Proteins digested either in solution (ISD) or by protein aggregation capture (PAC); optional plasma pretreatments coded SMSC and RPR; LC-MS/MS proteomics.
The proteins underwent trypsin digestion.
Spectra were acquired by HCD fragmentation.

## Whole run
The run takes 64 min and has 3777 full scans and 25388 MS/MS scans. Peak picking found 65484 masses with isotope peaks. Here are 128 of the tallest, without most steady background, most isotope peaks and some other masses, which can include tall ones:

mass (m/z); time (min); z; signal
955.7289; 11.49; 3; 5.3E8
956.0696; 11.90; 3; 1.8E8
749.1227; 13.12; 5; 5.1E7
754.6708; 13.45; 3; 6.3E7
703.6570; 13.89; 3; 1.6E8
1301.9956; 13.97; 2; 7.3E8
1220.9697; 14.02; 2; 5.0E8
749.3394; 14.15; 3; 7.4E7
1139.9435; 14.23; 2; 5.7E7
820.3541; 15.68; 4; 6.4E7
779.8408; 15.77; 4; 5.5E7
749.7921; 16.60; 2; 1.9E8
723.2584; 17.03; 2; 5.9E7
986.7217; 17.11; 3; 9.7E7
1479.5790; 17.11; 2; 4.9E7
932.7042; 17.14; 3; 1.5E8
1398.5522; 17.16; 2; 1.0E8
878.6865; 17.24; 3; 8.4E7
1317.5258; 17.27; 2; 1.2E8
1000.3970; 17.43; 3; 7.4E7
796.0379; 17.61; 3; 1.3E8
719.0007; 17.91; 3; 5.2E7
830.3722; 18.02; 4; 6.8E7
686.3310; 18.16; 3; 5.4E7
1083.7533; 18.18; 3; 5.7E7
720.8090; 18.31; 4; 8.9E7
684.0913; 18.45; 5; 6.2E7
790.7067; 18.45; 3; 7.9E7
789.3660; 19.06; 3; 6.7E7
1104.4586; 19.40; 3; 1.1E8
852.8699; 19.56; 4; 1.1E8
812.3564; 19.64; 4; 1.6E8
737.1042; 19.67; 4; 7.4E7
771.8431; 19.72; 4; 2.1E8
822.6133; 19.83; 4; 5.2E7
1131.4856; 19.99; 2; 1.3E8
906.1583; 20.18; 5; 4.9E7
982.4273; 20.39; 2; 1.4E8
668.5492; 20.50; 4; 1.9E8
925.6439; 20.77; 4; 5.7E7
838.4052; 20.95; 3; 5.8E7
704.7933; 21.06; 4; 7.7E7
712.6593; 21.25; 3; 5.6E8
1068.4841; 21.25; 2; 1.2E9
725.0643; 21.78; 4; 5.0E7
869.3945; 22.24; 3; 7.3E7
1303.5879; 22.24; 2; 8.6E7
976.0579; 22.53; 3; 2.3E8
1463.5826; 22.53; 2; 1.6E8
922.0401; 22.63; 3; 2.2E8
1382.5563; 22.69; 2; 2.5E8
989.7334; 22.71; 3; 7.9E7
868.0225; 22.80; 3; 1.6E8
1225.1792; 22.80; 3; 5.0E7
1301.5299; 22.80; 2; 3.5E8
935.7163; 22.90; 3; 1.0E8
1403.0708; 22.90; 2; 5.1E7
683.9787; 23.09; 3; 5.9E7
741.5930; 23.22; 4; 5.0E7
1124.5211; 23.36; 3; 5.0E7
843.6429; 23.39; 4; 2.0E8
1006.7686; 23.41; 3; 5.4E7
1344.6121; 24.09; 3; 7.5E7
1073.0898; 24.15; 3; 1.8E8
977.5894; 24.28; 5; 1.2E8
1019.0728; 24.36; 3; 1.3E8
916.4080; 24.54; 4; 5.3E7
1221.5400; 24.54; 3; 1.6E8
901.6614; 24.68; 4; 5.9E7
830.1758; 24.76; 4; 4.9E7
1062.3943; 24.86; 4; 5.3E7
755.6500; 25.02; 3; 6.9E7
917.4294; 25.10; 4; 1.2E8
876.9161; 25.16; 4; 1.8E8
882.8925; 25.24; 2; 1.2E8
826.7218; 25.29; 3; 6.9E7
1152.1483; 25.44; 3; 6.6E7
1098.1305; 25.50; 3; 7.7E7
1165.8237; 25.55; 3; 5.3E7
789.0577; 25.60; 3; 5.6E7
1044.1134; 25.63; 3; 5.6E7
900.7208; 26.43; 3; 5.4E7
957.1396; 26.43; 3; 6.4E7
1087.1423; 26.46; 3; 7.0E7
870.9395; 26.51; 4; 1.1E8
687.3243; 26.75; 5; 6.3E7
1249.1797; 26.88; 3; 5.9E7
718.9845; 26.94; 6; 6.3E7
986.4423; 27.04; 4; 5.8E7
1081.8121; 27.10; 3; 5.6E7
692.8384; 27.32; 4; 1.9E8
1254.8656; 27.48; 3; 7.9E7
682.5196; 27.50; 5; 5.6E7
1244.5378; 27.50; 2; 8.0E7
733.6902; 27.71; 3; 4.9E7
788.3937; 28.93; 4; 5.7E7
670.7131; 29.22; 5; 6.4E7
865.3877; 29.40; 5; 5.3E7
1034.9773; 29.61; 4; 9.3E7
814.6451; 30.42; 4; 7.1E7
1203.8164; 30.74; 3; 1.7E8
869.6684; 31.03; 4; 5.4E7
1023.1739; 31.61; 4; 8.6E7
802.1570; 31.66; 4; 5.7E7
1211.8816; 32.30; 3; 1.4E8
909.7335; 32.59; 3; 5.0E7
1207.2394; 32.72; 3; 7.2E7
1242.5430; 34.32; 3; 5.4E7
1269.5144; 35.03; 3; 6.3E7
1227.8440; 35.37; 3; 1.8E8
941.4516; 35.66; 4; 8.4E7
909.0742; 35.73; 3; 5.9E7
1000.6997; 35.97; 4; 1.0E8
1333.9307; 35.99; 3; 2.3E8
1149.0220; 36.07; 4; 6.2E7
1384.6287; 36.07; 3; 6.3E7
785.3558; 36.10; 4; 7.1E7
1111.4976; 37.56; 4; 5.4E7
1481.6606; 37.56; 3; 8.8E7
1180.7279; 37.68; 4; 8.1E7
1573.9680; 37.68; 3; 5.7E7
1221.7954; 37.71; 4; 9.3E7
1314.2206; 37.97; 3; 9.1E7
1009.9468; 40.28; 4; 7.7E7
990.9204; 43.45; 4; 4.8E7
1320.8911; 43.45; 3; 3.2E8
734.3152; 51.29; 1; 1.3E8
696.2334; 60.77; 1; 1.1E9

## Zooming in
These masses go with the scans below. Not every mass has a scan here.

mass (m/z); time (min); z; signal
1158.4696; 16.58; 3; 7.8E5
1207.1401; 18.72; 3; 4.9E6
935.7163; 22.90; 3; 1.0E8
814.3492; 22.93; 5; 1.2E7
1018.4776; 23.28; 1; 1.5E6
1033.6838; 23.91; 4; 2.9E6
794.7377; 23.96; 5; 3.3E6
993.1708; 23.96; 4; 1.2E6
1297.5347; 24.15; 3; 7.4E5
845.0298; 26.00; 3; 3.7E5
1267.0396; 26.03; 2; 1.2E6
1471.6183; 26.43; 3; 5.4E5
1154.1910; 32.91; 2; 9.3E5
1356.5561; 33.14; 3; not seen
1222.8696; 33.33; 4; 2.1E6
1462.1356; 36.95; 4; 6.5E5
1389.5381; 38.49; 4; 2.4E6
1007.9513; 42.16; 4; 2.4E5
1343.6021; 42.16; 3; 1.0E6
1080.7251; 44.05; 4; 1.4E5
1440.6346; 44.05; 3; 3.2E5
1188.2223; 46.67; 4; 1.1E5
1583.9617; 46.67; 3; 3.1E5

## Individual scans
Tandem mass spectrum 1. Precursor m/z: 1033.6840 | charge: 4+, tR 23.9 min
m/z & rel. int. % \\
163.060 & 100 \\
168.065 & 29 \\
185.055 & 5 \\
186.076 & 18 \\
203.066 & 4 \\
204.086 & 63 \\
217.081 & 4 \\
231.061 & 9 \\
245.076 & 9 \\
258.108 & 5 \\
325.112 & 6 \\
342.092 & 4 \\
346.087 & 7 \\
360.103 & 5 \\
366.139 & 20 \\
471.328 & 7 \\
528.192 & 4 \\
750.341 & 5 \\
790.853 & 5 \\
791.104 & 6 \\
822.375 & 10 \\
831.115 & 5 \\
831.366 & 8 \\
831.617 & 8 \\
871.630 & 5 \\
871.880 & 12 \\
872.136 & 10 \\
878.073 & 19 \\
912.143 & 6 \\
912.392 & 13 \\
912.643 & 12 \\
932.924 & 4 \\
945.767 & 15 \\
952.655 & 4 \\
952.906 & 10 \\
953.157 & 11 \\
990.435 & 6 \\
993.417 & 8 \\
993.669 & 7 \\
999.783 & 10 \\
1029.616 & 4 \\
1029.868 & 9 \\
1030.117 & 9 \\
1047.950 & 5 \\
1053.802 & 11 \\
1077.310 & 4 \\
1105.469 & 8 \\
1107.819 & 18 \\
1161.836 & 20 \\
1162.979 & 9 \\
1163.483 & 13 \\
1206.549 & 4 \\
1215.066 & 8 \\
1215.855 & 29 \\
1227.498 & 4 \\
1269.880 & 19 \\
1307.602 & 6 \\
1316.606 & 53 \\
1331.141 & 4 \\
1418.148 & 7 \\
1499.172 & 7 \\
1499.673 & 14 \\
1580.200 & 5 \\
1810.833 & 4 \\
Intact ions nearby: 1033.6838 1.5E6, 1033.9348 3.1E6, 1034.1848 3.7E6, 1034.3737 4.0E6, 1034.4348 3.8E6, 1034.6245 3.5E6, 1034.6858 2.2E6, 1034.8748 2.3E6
Proposed peptide: no peptide assigned

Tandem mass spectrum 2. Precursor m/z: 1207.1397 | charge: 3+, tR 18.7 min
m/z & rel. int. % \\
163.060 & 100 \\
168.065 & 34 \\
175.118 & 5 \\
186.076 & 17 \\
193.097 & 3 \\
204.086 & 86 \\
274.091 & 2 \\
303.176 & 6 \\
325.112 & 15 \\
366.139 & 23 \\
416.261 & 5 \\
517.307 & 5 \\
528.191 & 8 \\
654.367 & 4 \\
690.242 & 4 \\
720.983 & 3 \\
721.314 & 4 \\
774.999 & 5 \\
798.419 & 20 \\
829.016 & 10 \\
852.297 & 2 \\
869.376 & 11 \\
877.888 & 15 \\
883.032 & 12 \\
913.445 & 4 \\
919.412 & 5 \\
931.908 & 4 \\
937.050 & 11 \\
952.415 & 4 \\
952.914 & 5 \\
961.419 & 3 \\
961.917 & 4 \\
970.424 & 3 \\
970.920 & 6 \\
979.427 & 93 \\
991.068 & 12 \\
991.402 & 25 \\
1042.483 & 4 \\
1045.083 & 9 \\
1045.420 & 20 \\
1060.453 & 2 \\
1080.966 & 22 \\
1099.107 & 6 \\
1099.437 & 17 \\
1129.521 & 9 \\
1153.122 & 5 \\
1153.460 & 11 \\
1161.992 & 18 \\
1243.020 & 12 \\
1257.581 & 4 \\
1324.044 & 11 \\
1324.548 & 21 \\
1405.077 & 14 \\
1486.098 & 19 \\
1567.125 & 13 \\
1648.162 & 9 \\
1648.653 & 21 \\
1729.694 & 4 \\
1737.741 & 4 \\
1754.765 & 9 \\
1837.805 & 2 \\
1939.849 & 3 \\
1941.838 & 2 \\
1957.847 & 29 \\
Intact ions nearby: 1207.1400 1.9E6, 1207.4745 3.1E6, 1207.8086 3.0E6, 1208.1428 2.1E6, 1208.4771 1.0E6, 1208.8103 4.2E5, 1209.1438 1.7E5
Proposed peptide: GYYN(+1864.63)QSEDGSHTLQR 0.90
Fragment ions: {"oxonium HexNAc-2H2O": 168.07, "y1": 175.12, "oxonium HexNAc-H2O": 186.08, "a2": 193.10, "oxonium HexNAc": 204.09, "y2": 303.18, "oxonium HexHexNAc": 366.14, "y3": 416.26, "y4": 517.31, "oxonium Hex2HexNAc": 528.19, "y5": 654.37, "Y2+++": 720.98, "Y2+++ iso1": 721.31, "Y3+++": 775.00, "y7": 798.42, "Y4+++": 829.02, "Y0++": 877.89, "Y5+++": 883.03, "y8": 913.45, "Y1++": 979.43, "y9": 1042.48, "Y2++": 1080.97, "y10": 1129.52, "Y3++": 1161.99, "Y4++": 1243.02, "y11": 1257.58, "Y5++": 1324.04, "Y5++ iso1": 1324.55, "Y0": 1754.77, "Y1": 1957.85}

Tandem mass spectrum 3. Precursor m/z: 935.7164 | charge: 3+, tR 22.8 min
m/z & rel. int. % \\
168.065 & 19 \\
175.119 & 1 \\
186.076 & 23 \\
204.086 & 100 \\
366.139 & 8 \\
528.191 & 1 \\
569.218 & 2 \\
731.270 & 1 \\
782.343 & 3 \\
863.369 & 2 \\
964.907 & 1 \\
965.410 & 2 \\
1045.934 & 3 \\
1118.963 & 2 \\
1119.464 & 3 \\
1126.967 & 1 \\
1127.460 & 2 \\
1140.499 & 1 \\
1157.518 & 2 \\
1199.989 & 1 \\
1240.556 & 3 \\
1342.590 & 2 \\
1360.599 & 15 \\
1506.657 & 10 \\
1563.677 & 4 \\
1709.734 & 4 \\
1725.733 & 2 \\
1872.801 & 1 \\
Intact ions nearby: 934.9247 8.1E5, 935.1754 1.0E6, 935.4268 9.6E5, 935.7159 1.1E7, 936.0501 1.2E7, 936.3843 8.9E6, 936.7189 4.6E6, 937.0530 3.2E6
Proposed peptide: unassigned

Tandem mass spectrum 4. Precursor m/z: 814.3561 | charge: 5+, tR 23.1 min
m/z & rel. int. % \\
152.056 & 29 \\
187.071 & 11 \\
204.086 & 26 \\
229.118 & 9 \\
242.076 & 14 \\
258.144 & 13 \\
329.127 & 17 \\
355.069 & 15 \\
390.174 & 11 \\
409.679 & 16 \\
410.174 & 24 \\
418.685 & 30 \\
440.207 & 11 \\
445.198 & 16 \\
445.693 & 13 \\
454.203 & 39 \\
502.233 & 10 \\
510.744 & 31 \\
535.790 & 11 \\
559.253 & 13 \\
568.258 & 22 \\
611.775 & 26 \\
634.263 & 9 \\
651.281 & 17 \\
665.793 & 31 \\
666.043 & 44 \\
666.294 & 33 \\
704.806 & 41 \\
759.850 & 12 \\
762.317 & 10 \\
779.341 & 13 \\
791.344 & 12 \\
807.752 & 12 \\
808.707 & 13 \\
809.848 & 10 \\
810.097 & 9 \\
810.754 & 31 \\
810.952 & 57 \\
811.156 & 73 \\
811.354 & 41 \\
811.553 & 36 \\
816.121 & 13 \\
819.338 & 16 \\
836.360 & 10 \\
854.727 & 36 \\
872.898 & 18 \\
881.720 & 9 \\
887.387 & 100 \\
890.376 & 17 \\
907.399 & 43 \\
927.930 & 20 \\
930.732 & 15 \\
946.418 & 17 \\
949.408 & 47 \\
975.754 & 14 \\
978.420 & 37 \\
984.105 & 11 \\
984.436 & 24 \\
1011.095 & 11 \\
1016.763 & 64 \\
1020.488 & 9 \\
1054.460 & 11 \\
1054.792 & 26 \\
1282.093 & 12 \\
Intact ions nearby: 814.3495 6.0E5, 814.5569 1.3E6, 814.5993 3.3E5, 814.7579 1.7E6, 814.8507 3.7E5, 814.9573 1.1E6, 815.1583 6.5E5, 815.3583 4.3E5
Proposed peptide: no reliable match

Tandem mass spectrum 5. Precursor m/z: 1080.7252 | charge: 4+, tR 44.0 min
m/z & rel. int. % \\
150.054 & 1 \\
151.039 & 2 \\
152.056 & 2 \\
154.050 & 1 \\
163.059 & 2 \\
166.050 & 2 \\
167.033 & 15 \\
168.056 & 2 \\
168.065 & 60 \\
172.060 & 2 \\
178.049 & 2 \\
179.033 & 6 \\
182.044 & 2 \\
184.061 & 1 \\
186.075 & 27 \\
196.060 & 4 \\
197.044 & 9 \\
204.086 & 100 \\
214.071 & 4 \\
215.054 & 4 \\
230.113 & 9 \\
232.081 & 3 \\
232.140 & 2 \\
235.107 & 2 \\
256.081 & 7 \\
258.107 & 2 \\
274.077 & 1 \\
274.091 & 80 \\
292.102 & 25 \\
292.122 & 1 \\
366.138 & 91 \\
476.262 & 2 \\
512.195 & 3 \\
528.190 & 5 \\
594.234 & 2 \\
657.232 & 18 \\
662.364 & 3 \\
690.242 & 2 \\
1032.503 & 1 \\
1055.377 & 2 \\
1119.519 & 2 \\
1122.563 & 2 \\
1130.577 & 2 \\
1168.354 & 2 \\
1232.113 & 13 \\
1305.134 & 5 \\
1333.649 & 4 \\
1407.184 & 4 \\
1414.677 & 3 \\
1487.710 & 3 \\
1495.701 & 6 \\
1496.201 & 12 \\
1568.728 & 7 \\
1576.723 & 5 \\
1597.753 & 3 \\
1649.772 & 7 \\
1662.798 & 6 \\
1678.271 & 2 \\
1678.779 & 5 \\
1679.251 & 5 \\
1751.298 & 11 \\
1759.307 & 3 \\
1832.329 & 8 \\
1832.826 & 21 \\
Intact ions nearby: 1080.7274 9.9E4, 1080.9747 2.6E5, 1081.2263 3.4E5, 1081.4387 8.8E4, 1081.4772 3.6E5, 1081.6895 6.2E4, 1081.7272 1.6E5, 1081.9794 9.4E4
Proposed peptide: AYIQEFQEFSKN(+2059.73)ISVMLGR 0.90
Fragment ions: {"oxonium HexNAc-2H2O": 168.07, "oxonium HexNAc-H2O": 186.08, "oxonium HexNAc": 204.09, "int QE-CO": 230.11, "y2": 232.14, "b2": 235.11, "int QE": 258.11, "oxonium NeuAc-H2O": 274.09, "oxonium NeuAc": 292.10, "oxonium HexHexNAc": 366.14, "y4": 476.26, "oxonium HexHexNAcFuc": 512.20, "oxonium Hex2HexNAc": 528.19, "oxonium HexHexNAcNeuAc": 657.23, "y6": 662.36, "Y0++": 1130.58, "Y1++": 1232.11, "Y1+Fuc++": 1305.13, "Y2++": 1333.65, "Y3++": 1414.68, "Y4++": 1495.70, "Y4++ iso1": 1496.20, "Y5++": 1576.72}

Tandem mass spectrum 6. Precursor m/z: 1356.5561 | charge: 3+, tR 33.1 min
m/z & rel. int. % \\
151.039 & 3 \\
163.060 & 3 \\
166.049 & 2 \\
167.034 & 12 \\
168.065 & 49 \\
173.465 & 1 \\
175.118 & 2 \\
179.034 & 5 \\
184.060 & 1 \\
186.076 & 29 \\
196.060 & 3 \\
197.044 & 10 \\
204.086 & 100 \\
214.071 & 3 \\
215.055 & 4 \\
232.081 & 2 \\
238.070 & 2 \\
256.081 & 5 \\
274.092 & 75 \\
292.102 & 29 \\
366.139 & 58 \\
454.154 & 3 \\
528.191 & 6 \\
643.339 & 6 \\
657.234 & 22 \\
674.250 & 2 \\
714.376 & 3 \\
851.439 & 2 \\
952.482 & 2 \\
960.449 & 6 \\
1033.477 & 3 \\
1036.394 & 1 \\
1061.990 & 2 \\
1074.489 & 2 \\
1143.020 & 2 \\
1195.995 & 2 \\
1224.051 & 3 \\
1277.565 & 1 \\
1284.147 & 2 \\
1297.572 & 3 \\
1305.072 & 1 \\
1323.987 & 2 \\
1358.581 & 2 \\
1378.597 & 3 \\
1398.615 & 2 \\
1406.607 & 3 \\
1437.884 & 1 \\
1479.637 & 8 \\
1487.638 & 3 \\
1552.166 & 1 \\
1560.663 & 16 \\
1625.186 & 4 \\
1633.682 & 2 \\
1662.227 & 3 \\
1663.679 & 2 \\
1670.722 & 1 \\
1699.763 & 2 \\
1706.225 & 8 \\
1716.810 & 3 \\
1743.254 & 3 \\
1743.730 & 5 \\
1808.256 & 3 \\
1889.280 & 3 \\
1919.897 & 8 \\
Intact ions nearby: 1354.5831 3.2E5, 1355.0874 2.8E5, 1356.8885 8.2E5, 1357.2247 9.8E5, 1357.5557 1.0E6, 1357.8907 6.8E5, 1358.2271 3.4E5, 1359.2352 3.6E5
Proposed peptide: SFMVN(+2350.83)WTHAPGNVEK 0.90
Fragment ions: {"oxonium HexNAc-2H2O": 168.07, "oxonium HexNAc-H2O": 186.08, "oxonium HexNAc": 204.09, "oxonium NeuAc-H2O": 274.09, "oxonium NeuAc": 292.10, "oxonium HexHexNAc": 366.14, "oxonium Hex2HexNAc": 528.19, "y6": 643.34, "oxonium HexHexNAcNeuAc": 657.23, "y7": 714.38, "y8": 851.44, "y9": 952.48, "Y1++": 960.45, "Y1+Fuc++": 1033.48, "Y2++": 1061.99, "b9": 1074.49, "Y3++": 1143.02, "Y4++": 1224.05, "Y5++": 1305.07, "Y0": 1716.81, "Y1": 1919.90}

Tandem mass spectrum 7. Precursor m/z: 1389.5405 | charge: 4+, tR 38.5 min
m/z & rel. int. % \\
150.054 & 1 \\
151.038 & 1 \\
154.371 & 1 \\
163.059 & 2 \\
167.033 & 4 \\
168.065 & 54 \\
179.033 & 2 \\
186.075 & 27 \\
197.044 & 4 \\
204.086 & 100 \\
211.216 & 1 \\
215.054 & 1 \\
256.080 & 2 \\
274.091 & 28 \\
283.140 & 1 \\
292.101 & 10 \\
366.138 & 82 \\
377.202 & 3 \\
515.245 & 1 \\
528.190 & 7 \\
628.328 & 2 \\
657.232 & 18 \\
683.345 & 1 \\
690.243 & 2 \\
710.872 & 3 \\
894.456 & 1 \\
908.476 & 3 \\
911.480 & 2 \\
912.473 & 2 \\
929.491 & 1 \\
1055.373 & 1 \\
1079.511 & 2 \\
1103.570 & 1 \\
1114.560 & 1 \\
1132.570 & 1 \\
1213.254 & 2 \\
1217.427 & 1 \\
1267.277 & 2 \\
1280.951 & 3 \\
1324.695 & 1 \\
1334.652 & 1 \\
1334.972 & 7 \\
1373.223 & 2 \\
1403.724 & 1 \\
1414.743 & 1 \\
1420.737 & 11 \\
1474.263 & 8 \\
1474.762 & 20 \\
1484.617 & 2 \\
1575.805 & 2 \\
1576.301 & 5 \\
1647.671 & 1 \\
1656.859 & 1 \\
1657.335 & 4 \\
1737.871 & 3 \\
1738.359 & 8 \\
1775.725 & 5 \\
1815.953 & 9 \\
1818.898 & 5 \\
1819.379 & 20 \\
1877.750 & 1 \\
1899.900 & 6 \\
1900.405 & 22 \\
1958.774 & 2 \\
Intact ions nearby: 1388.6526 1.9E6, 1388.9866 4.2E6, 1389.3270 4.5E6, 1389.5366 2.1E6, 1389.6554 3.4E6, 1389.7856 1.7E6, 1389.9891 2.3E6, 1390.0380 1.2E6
Proposed peptide: none found

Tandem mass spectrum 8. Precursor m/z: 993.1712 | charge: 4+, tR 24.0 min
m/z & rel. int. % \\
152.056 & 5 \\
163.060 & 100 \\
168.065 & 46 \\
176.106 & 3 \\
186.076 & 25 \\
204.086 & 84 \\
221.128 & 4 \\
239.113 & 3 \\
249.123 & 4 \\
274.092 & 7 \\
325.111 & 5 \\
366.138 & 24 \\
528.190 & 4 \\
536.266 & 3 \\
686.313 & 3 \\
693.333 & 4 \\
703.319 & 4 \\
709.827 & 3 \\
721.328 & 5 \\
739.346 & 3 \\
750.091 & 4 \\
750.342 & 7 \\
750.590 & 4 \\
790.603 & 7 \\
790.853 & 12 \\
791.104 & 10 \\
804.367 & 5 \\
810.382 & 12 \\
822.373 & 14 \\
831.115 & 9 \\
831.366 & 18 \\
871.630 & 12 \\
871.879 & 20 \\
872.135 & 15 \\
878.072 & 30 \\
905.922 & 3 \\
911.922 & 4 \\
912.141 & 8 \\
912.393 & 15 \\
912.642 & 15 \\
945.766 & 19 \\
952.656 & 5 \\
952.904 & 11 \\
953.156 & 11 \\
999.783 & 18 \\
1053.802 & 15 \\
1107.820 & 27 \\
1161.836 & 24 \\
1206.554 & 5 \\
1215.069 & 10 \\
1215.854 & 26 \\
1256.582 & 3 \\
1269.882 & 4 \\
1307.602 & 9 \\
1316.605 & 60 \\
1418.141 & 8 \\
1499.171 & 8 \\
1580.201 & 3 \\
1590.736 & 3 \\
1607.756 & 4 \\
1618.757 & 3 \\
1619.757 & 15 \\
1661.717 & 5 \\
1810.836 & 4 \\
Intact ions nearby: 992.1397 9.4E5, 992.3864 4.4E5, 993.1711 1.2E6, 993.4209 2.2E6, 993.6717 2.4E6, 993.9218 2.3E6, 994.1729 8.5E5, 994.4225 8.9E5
Proposed peptide: FTFTSHTPGEHQIC(+57.02)LHSN(+1540.53)STK 0.90
Fragment ions: {"oxonium HexNAc-2H2O": 168.07, "oxonium HexNAc-H2O": 186.08, "oxonium HexNAc": 204.09, "a2": 221.13, "int HT": 239.11, "b2": 249.12, "oxonium HexHexNAc": 366.14, "oxonium Hex2HexNAc": 528.19, "y5": 536.27, "a6": 693.33, "b6-H2O": 703.32, "b6": 721.33, "Y3++++": 750.09, "Y3++++ iso1": 750.34, "Y3++++ iso2": 750.59, "Y4++++": 790.60, "Y4++++ iso1": 790.85, "Y4++++ iso2": 791.10, "b7-H2O": 804.37, "Y0+++": 810.38, "b7": 822.37, "Y5++++": 831.12, "Y5++++ iso1": 831.37, "Y1+++": 878.07, "Y2+++": 945.77, "Y3+++": 999.78, "Y4+++": 1053.80, "Y5+++": 1107.82, "Y0++": 1215.07, "y11-NH3": 1307.60, "Y1++": 1316.61, "Y2++": 1418.14, "Y3++": 1499.17, "Y4++": 1580.20, "y14-NH3": 1590.74, "y14": 1607.76}

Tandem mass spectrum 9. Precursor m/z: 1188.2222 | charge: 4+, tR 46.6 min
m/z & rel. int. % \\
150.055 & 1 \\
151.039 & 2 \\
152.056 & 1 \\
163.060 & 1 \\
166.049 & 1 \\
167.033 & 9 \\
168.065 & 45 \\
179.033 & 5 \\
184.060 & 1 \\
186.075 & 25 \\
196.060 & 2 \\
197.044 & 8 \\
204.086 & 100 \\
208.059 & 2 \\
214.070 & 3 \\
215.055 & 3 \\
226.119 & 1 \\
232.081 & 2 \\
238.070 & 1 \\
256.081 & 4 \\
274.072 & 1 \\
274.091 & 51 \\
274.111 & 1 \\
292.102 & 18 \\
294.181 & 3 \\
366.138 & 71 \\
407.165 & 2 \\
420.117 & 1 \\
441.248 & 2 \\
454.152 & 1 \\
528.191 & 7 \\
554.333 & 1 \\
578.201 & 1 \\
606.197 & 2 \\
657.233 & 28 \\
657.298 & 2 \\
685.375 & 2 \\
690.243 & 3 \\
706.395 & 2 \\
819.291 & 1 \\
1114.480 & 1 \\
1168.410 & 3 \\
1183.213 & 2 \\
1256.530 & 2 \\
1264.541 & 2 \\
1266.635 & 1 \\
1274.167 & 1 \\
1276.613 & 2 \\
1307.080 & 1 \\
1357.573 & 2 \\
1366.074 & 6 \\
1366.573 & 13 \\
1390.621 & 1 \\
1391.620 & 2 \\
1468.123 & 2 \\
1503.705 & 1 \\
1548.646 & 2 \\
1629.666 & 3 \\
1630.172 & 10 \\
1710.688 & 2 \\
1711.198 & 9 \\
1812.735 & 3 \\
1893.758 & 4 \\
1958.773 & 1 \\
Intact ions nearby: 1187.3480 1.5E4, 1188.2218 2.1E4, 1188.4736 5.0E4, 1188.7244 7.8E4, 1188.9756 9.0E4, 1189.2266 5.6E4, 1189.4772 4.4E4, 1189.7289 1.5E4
Proposed peptide: C(+57.02)SDGWSFDATTLDDNGTMLFFK with an N-glycan of about 2222 Da, composition not settled 0.90
Fragment ions: {"oxonium HexNAc-2H2O": 168.07, "oxonium HexNAc-H2O": 186.08, "oxonium HexNAc": 204.09, "oxonium NeuAc-H2O": 274.09, "oxonium NeuAc": 292.10, "y2": 294.18, "oxonium HexHexNAc": 366.14, "b4": 420.12, "y3": 441.25, "oxonium Hex2HexNAc": 528.19, "y4": 554.33, "a5": 578.20, "b5": 606.20, "oxonium HexHexNAcNeuAc": 657.23, "y5": 685.38, "Y0++": 1264.54, "Y1++": 1366.07, "Y1++ iso1": 1366.57, "Y3++": 1548.65, "Y4++": 1629.67, "Y4++ iso1": 1630.17, "Y5++": 1710.69}

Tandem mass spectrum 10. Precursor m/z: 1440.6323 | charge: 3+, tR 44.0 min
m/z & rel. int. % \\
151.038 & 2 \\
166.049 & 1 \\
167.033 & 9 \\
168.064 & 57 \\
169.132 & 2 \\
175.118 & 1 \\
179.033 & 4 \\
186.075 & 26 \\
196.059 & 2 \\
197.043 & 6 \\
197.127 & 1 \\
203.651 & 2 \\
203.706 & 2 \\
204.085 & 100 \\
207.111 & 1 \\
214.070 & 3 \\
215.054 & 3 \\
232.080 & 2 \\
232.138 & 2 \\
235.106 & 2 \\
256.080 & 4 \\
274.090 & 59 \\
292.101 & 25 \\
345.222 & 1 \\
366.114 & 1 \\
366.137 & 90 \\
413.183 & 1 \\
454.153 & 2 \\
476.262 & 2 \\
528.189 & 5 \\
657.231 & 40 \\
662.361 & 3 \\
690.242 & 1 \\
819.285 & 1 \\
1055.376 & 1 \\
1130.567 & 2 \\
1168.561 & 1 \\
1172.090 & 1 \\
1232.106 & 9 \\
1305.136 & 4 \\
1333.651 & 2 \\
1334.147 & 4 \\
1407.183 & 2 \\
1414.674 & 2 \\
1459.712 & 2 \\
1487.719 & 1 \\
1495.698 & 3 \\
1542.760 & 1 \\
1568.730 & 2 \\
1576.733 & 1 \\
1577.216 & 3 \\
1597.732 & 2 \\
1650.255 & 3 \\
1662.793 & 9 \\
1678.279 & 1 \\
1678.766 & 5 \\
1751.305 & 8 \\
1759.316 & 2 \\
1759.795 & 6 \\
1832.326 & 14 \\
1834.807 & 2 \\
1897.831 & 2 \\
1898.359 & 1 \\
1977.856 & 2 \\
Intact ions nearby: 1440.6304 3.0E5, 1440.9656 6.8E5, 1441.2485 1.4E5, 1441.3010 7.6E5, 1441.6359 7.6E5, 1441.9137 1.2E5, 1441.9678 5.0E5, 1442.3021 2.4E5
Proposed peptide: AYIQEFQEFSKN(+2059.73)ISVMLGR 0.90
Fragment ions: {"oxonium HexNAc-2H2O": 168.06, "y1": 175.12, "oxonium HexNAc-H2O": 186.08, "oxonium HexNAc": 204.09, "a2": 207.11, "y2": 232.14, "b2": 235.11, "oxonium NeuAc-H2O": 274.09, "oxonium NeuAc": 292.10, "y3": 345.22, "oxonium HexHexNAc": 366.14, "y4": 476.26, "oxonium Hex2HexNAc": 528.19, "oxonium HexHexNAcNeuAc": 657.23, "y6": 662.36, "Y0++": 1130.57, "Y1++": 1232.11, "Y1+Fuc++": 1305.14, "Y2++": 1333.65, "Y2++ iso1": 1334.15, "Y3++": 1414.67, "Y4++": 1495.70, "Y5++": 1576.73}

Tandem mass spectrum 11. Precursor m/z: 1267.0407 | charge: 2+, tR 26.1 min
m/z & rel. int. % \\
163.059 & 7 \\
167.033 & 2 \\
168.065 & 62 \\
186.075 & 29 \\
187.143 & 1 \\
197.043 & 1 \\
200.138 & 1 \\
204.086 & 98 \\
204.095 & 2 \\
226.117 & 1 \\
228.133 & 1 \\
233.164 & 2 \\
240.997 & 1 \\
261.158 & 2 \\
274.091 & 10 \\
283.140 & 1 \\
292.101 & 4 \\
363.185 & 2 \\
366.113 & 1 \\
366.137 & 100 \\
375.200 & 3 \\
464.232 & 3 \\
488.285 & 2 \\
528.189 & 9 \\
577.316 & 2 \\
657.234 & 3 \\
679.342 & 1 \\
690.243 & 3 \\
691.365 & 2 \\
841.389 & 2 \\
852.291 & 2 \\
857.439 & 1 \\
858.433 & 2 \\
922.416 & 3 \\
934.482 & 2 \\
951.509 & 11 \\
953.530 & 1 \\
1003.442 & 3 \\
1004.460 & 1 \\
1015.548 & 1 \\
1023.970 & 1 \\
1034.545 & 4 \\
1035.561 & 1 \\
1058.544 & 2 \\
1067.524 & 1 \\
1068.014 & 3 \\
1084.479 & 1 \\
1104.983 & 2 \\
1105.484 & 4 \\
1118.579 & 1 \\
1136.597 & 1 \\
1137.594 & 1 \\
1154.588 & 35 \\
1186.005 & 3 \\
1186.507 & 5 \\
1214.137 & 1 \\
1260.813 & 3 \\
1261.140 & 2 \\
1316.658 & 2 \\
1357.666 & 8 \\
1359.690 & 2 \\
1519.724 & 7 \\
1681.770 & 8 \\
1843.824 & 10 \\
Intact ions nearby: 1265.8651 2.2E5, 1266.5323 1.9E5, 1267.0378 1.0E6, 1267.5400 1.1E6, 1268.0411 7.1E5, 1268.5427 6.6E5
Proposed peptide: FLNLTSEK with an N-glycan of about 1582 Da, composition not settled 0.90
Fragment ions: {"oxonium HexNAc-2H2O": 168.07, "oxonium HexNAc-H2O": 186.08, "int LN-CO": 200.14, "oxonium HexNAc": 204.09, "int LN": 228.13, "a2": 233.16, "b2": 261.16, "y3": 363.19, "oxonium HexHexNAc": 366.14, "b3": 375.20, "y4": 464.23, "b4": 488.29, "oxonium Hex2HexNAc": 528.19, "y5": 577.32, "Y2++": 679.34, "Y4++": 841.39, "Y5++": 922.42, "Y0": 951.51, "Y1": 1154.59, "Y2": 1357.67, "Y3": 1519.72, "Y4": 1681.77, "Y5": 1843.82}

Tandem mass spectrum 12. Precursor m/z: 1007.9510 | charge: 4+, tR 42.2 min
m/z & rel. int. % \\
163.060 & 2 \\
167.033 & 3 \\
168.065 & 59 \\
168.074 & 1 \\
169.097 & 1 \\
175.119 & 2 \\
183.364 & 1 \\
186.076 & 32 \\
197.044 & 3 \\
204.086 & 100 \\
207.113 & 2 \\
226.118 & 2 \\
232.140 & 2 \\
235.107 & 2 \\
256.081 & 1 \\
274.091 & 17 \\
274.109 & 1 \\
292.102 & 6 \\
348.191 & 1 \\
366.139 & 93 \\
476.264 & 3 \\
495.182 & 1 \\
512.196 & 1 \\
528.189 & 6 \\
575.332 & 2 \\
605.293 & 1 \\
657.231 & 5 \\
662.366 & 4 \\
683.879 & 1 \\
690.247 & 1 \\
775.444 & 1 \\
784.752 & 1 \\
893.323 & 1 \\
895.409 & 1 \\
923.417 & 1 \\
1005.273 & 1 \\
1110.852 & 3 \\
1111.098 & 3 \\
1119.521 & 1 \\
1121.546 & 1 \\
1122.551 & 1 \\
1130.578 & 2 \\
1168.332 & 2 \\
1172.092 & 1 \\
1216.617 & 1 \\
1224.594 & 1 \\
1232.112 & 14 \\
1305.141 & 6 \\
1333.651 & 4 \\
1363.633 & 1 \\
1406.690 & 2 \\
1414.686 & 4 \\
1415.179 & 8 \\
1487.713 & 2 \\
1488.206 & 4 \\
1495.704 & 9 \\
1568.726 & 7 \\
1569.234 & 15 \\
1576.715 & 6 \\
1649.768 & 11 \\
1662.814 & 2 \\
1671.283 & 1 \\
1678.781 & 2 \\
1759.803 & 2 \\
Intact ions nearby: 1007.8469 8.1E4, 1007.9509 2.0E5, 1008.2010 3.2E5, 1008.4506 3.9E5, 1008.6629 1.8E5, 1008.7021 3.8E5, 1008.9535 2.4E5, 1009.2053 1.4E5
Proposed peptide: AYIQEFQEFSKNISVMLGR carrying about 1769 Da of N-glycan of unsettled composition 0.90
Fragment ions: {"oxonium HexNAc-2H2O": 168.07, "y1": 175.12, "oxonium HexNAc-H2O": 186.08, "oxonium HexNAc": 204.09, "a2": 207.11, "y2": 232.14, "b2": 235.11, "b3": 348.19, "oxonium HexHexNAc": 366.14, "y4": 476.26, "oxonium HexHexNAcFuc": 512.20, "oxonium Hex2HexNAc": 528.19, "y5": 575.33, "b5": 605.29, "y6": 662.37, "y7": 775.44, "Y0++": 1130.58, "Y1++": 1232.11, "Y1+Fuc++": 1305.14, "Y2++": 1333.65, "Y2+Fuc++": 1406.69, "Y3++": 1414.69, "Y3++ iso1": 1415.18, "Y4++": 1495.70}

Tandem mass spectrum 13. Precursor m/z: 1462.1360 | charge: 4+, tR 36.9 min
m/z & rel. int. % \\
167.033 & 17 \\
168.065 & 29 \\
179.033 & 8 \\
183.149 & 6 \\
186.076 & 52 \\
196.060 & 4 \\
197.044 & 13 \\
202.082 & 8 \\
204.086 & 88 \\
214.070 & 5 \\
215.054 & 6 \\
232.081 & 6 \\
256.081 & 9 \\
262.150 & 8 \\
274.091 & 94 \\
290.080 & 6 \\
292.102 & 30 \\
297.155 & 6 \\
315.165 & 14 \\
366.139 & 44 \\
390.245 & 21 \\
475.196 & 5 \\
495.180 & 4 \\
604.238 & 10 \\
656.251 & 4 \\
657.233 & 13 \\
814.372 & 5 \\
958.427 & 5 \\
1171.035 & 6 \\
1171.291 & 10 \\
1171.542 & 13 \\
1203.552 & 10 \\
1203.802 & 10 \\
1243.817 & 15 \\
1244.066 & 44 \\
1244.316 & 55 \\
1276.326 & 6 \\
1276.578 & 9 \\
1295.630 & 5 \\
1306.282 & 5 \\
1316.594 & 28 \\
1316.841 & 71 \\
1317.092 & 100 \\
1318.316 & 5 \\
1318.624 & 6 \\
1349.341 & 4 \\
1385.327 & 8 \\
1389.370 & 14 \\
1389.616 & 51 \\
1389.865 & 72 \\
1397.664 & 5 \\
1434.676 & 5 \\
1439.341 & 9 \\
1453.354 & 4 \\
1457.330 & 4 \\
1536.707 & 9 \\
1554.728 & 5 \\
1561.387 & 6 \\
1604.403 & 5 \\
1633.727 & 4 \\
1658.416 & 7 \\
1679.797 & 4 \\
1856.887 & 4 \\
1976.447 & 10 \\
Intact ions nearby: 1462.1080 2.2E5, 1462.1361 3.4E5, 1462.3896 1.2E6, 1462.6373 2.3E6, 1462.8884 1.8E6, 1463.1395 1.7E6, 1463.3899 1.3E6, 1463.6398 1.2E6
Proposed peptide: unknown

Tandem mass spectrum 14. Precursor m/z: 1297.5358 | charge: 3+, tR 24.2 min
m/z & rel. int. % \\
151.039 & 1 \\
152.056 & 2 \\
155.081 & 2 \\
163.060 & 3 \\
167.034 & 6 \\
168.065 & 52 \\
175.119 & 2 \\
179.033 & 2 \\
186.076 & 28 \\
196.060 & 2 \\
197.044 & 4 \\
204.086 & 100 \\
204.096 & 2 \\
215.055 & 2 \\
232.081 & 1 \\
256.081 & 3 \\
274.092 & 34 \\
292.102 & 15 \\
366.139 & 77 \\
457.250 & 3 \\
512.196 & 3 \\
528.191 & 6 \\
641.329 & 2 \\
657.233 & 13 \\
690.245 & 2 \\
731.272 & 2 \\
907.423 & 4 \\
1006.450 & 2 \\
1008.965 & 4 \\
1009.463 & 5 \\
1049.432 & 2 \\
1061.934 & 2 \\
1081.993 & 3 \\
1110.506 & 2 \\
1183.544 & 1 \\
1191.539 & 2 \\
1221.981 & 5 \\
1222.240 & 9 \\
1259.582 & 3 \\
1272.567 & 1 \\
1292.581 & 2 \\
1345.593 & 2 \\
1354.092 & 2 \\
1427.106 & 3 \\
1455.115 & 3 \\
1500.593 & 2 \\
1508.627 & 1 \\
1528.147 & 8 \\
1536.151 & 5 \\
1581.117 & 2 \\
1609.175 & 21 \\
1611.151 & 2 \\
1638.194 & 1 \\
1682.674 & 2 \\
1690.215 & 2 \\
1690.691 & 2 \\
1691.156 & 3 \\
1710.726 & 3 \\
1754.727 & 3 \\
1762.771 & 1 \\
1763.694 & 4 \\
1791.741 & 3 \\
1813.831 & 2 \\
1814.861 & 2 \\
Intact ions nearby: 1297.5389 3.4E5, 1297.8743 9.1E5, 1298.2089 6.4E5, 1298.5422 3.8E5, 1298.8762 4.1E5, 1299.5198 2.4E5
Proposed peptide: GPPGVNGTQGFQGC(+57.02)PGQR plus an N-glycan near 2077 Da; its composition is open 0.90
Fragment ions: {"b2": 155.08, "oxonium HexNAc-2H2O": 168.07, "y1": 175.12, "oxonium HexNAc-H2O": 186.08, "oxonium HexNAc": 204.09, "oxonium HexHexNAc": 366.14, "y4": 457.25, "oxonium HexHexNAcFuc": 512.20, "oxonium Hex2HexNAc": 528.19, "Y0++": 907.42, "y9": 1006.45, "Y1++": 1008.97, "Y1++ iso1": 1009.46, "Y1+Fuc++": 1081.99, "Y2++": 1110.51, "y12": 1292.58, "Y0": 1813.83}

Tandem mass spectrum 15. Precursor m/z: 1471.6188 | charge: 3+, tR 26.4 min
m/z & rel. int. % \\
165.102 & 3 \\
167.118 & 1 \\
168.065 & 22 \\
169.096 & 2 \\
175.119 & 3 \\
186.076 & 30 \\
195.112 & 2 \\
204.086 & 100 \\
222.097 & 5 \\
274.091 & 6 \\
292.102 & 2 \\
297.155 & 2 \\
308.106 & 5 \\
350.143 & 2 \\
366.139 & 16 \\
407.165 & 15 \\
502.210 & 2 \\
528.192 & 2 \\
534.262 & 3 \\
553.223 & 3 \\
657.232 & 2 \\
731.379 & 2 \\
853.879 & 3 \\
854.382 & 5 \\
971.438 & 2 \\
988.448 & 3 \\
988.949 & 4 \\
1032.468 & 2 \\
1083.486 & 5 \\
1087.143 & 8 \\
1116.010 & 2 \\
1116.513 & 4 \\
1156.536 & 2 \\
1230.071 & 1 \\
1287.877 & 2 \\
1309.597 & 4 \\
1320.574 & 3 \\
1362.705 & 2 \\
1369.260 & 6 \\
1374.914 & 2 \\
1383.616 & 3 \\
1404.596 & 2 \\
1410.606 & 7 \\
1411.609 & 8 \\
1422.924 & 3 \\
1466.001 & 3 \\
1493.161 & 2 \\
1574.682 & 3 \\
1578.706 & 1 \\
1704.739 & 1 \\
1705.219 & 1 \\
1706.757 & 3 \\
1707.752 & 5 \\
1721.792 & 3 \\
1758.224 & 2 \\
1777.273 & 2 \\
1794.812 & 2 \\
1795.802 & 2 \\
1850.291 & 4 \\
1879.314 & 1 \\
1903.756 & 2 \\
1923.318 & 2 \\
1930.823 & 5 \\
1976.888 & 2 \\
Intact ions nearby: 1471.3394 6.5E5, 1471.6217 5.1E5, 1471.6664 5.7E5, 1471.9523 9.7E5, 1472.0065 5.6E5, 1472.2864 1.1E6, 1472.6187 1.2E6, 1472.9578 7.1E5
Proposed peptide: unidentified

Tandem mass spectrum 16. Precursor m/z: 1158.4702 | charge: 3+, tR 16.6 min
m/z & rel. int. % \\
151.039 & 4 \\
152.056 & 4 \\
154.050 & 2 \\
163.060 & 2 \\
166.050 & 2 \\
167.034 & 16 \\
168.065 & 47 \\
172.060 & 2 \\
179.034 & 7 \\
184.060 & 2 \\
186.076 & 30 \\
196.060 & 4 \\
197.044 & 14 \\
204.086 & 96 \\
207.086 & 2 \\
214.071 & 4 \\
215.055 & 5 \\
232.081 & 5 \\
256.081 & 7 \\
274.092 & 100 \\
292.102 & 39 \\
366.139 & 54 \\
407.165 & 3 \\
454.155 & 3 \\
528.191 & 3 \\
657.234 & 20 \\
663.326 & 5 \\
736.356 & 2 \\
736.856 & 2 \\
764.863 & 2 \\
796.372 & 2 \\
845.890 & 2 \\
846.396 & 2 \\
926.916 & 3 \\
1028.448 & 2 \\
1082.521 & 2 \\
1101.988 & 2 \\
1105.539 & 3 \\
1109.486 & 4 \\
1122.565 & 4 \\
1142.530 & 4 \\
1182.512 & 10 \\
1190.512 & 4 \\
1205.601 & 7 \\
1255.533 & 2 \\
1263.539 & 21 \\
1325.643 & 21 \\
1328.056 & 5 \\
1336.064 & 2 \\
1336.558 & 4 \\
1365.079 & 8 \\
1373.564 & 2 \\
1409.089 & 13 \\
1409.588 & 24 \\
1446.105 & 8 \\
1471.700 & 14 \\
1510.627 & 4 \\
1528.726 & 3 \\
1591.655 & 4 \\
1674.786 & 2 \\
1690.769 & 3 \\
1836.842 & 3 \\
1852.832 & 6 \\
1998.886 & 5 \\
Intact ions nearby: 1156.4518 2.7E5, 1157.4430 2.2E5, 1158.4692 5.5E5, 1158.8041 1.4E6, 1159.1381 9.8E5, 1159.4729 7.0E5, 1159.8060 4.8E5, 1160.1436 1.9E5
Proposed peptide: not identified

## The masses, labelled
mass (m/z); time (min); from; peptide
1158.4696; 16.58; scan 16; unknown
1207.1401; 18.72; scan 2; GYYN(+1864.63)QSEDGSHTLQR
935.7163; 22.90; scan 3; unknown
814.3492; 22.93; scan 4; unknown
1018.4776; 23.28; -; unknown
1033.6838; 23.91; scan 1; unknown
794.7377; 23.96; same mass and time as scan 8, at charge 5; FTFTSHTPGEHQIC(+57.02)LHSN(+1540.53)STK
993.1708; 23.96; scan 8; FTFTSHTPGEHQIC(+57.02)LHSN(+1540.53)STK
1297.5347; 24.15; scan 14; GPPGVNGTQGFQGC(+57.02)PGQR, glycosylated (about 2077 Da of glycan, composition uncertain)
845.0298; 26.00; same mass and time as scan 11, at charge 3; FLNLTSEK, glycosylated (about 1582 Da of glycan, composition uncertain)
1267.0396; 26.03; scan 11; FLNLTSEK with an N-glycan of about 1582 Da, composition not settled
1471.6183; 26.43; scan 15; unknown
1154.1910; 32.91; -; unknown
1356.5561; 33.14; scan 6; SFMVN(+2350.83)WTHAPGNVEK
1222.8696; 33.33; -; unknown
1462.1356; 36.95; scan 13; unknown
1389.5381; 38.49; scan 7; unknown
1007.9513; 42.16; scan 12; AYIQEFQEFSKNISVMLGR, glycosylated (about 1769 Da of glycan, composition uncertain)
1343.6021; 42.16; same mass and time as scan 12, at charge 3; AYIQEFQEFSKNISVMLGR with an N-glycan of about 1769 Da, composition not settled
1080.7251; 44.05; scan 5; AYIQEFQEFSKN(+2059.73)ISVMLGR
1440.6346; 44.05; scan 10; AYIQEFQEFSKN(+2059.73)ISVMLGR
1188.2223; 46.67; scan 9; C(+57.02)SDGWSFDATTLDDNGTMLFFK, glycosylated (about 2222 Da of glycan, composition uncertain)
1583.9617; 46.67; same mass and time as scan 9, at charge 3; C(+57.02)SDGWSFDATTLDDNGTMLFFK with an N-glycan of about 2222 Da, composition not settled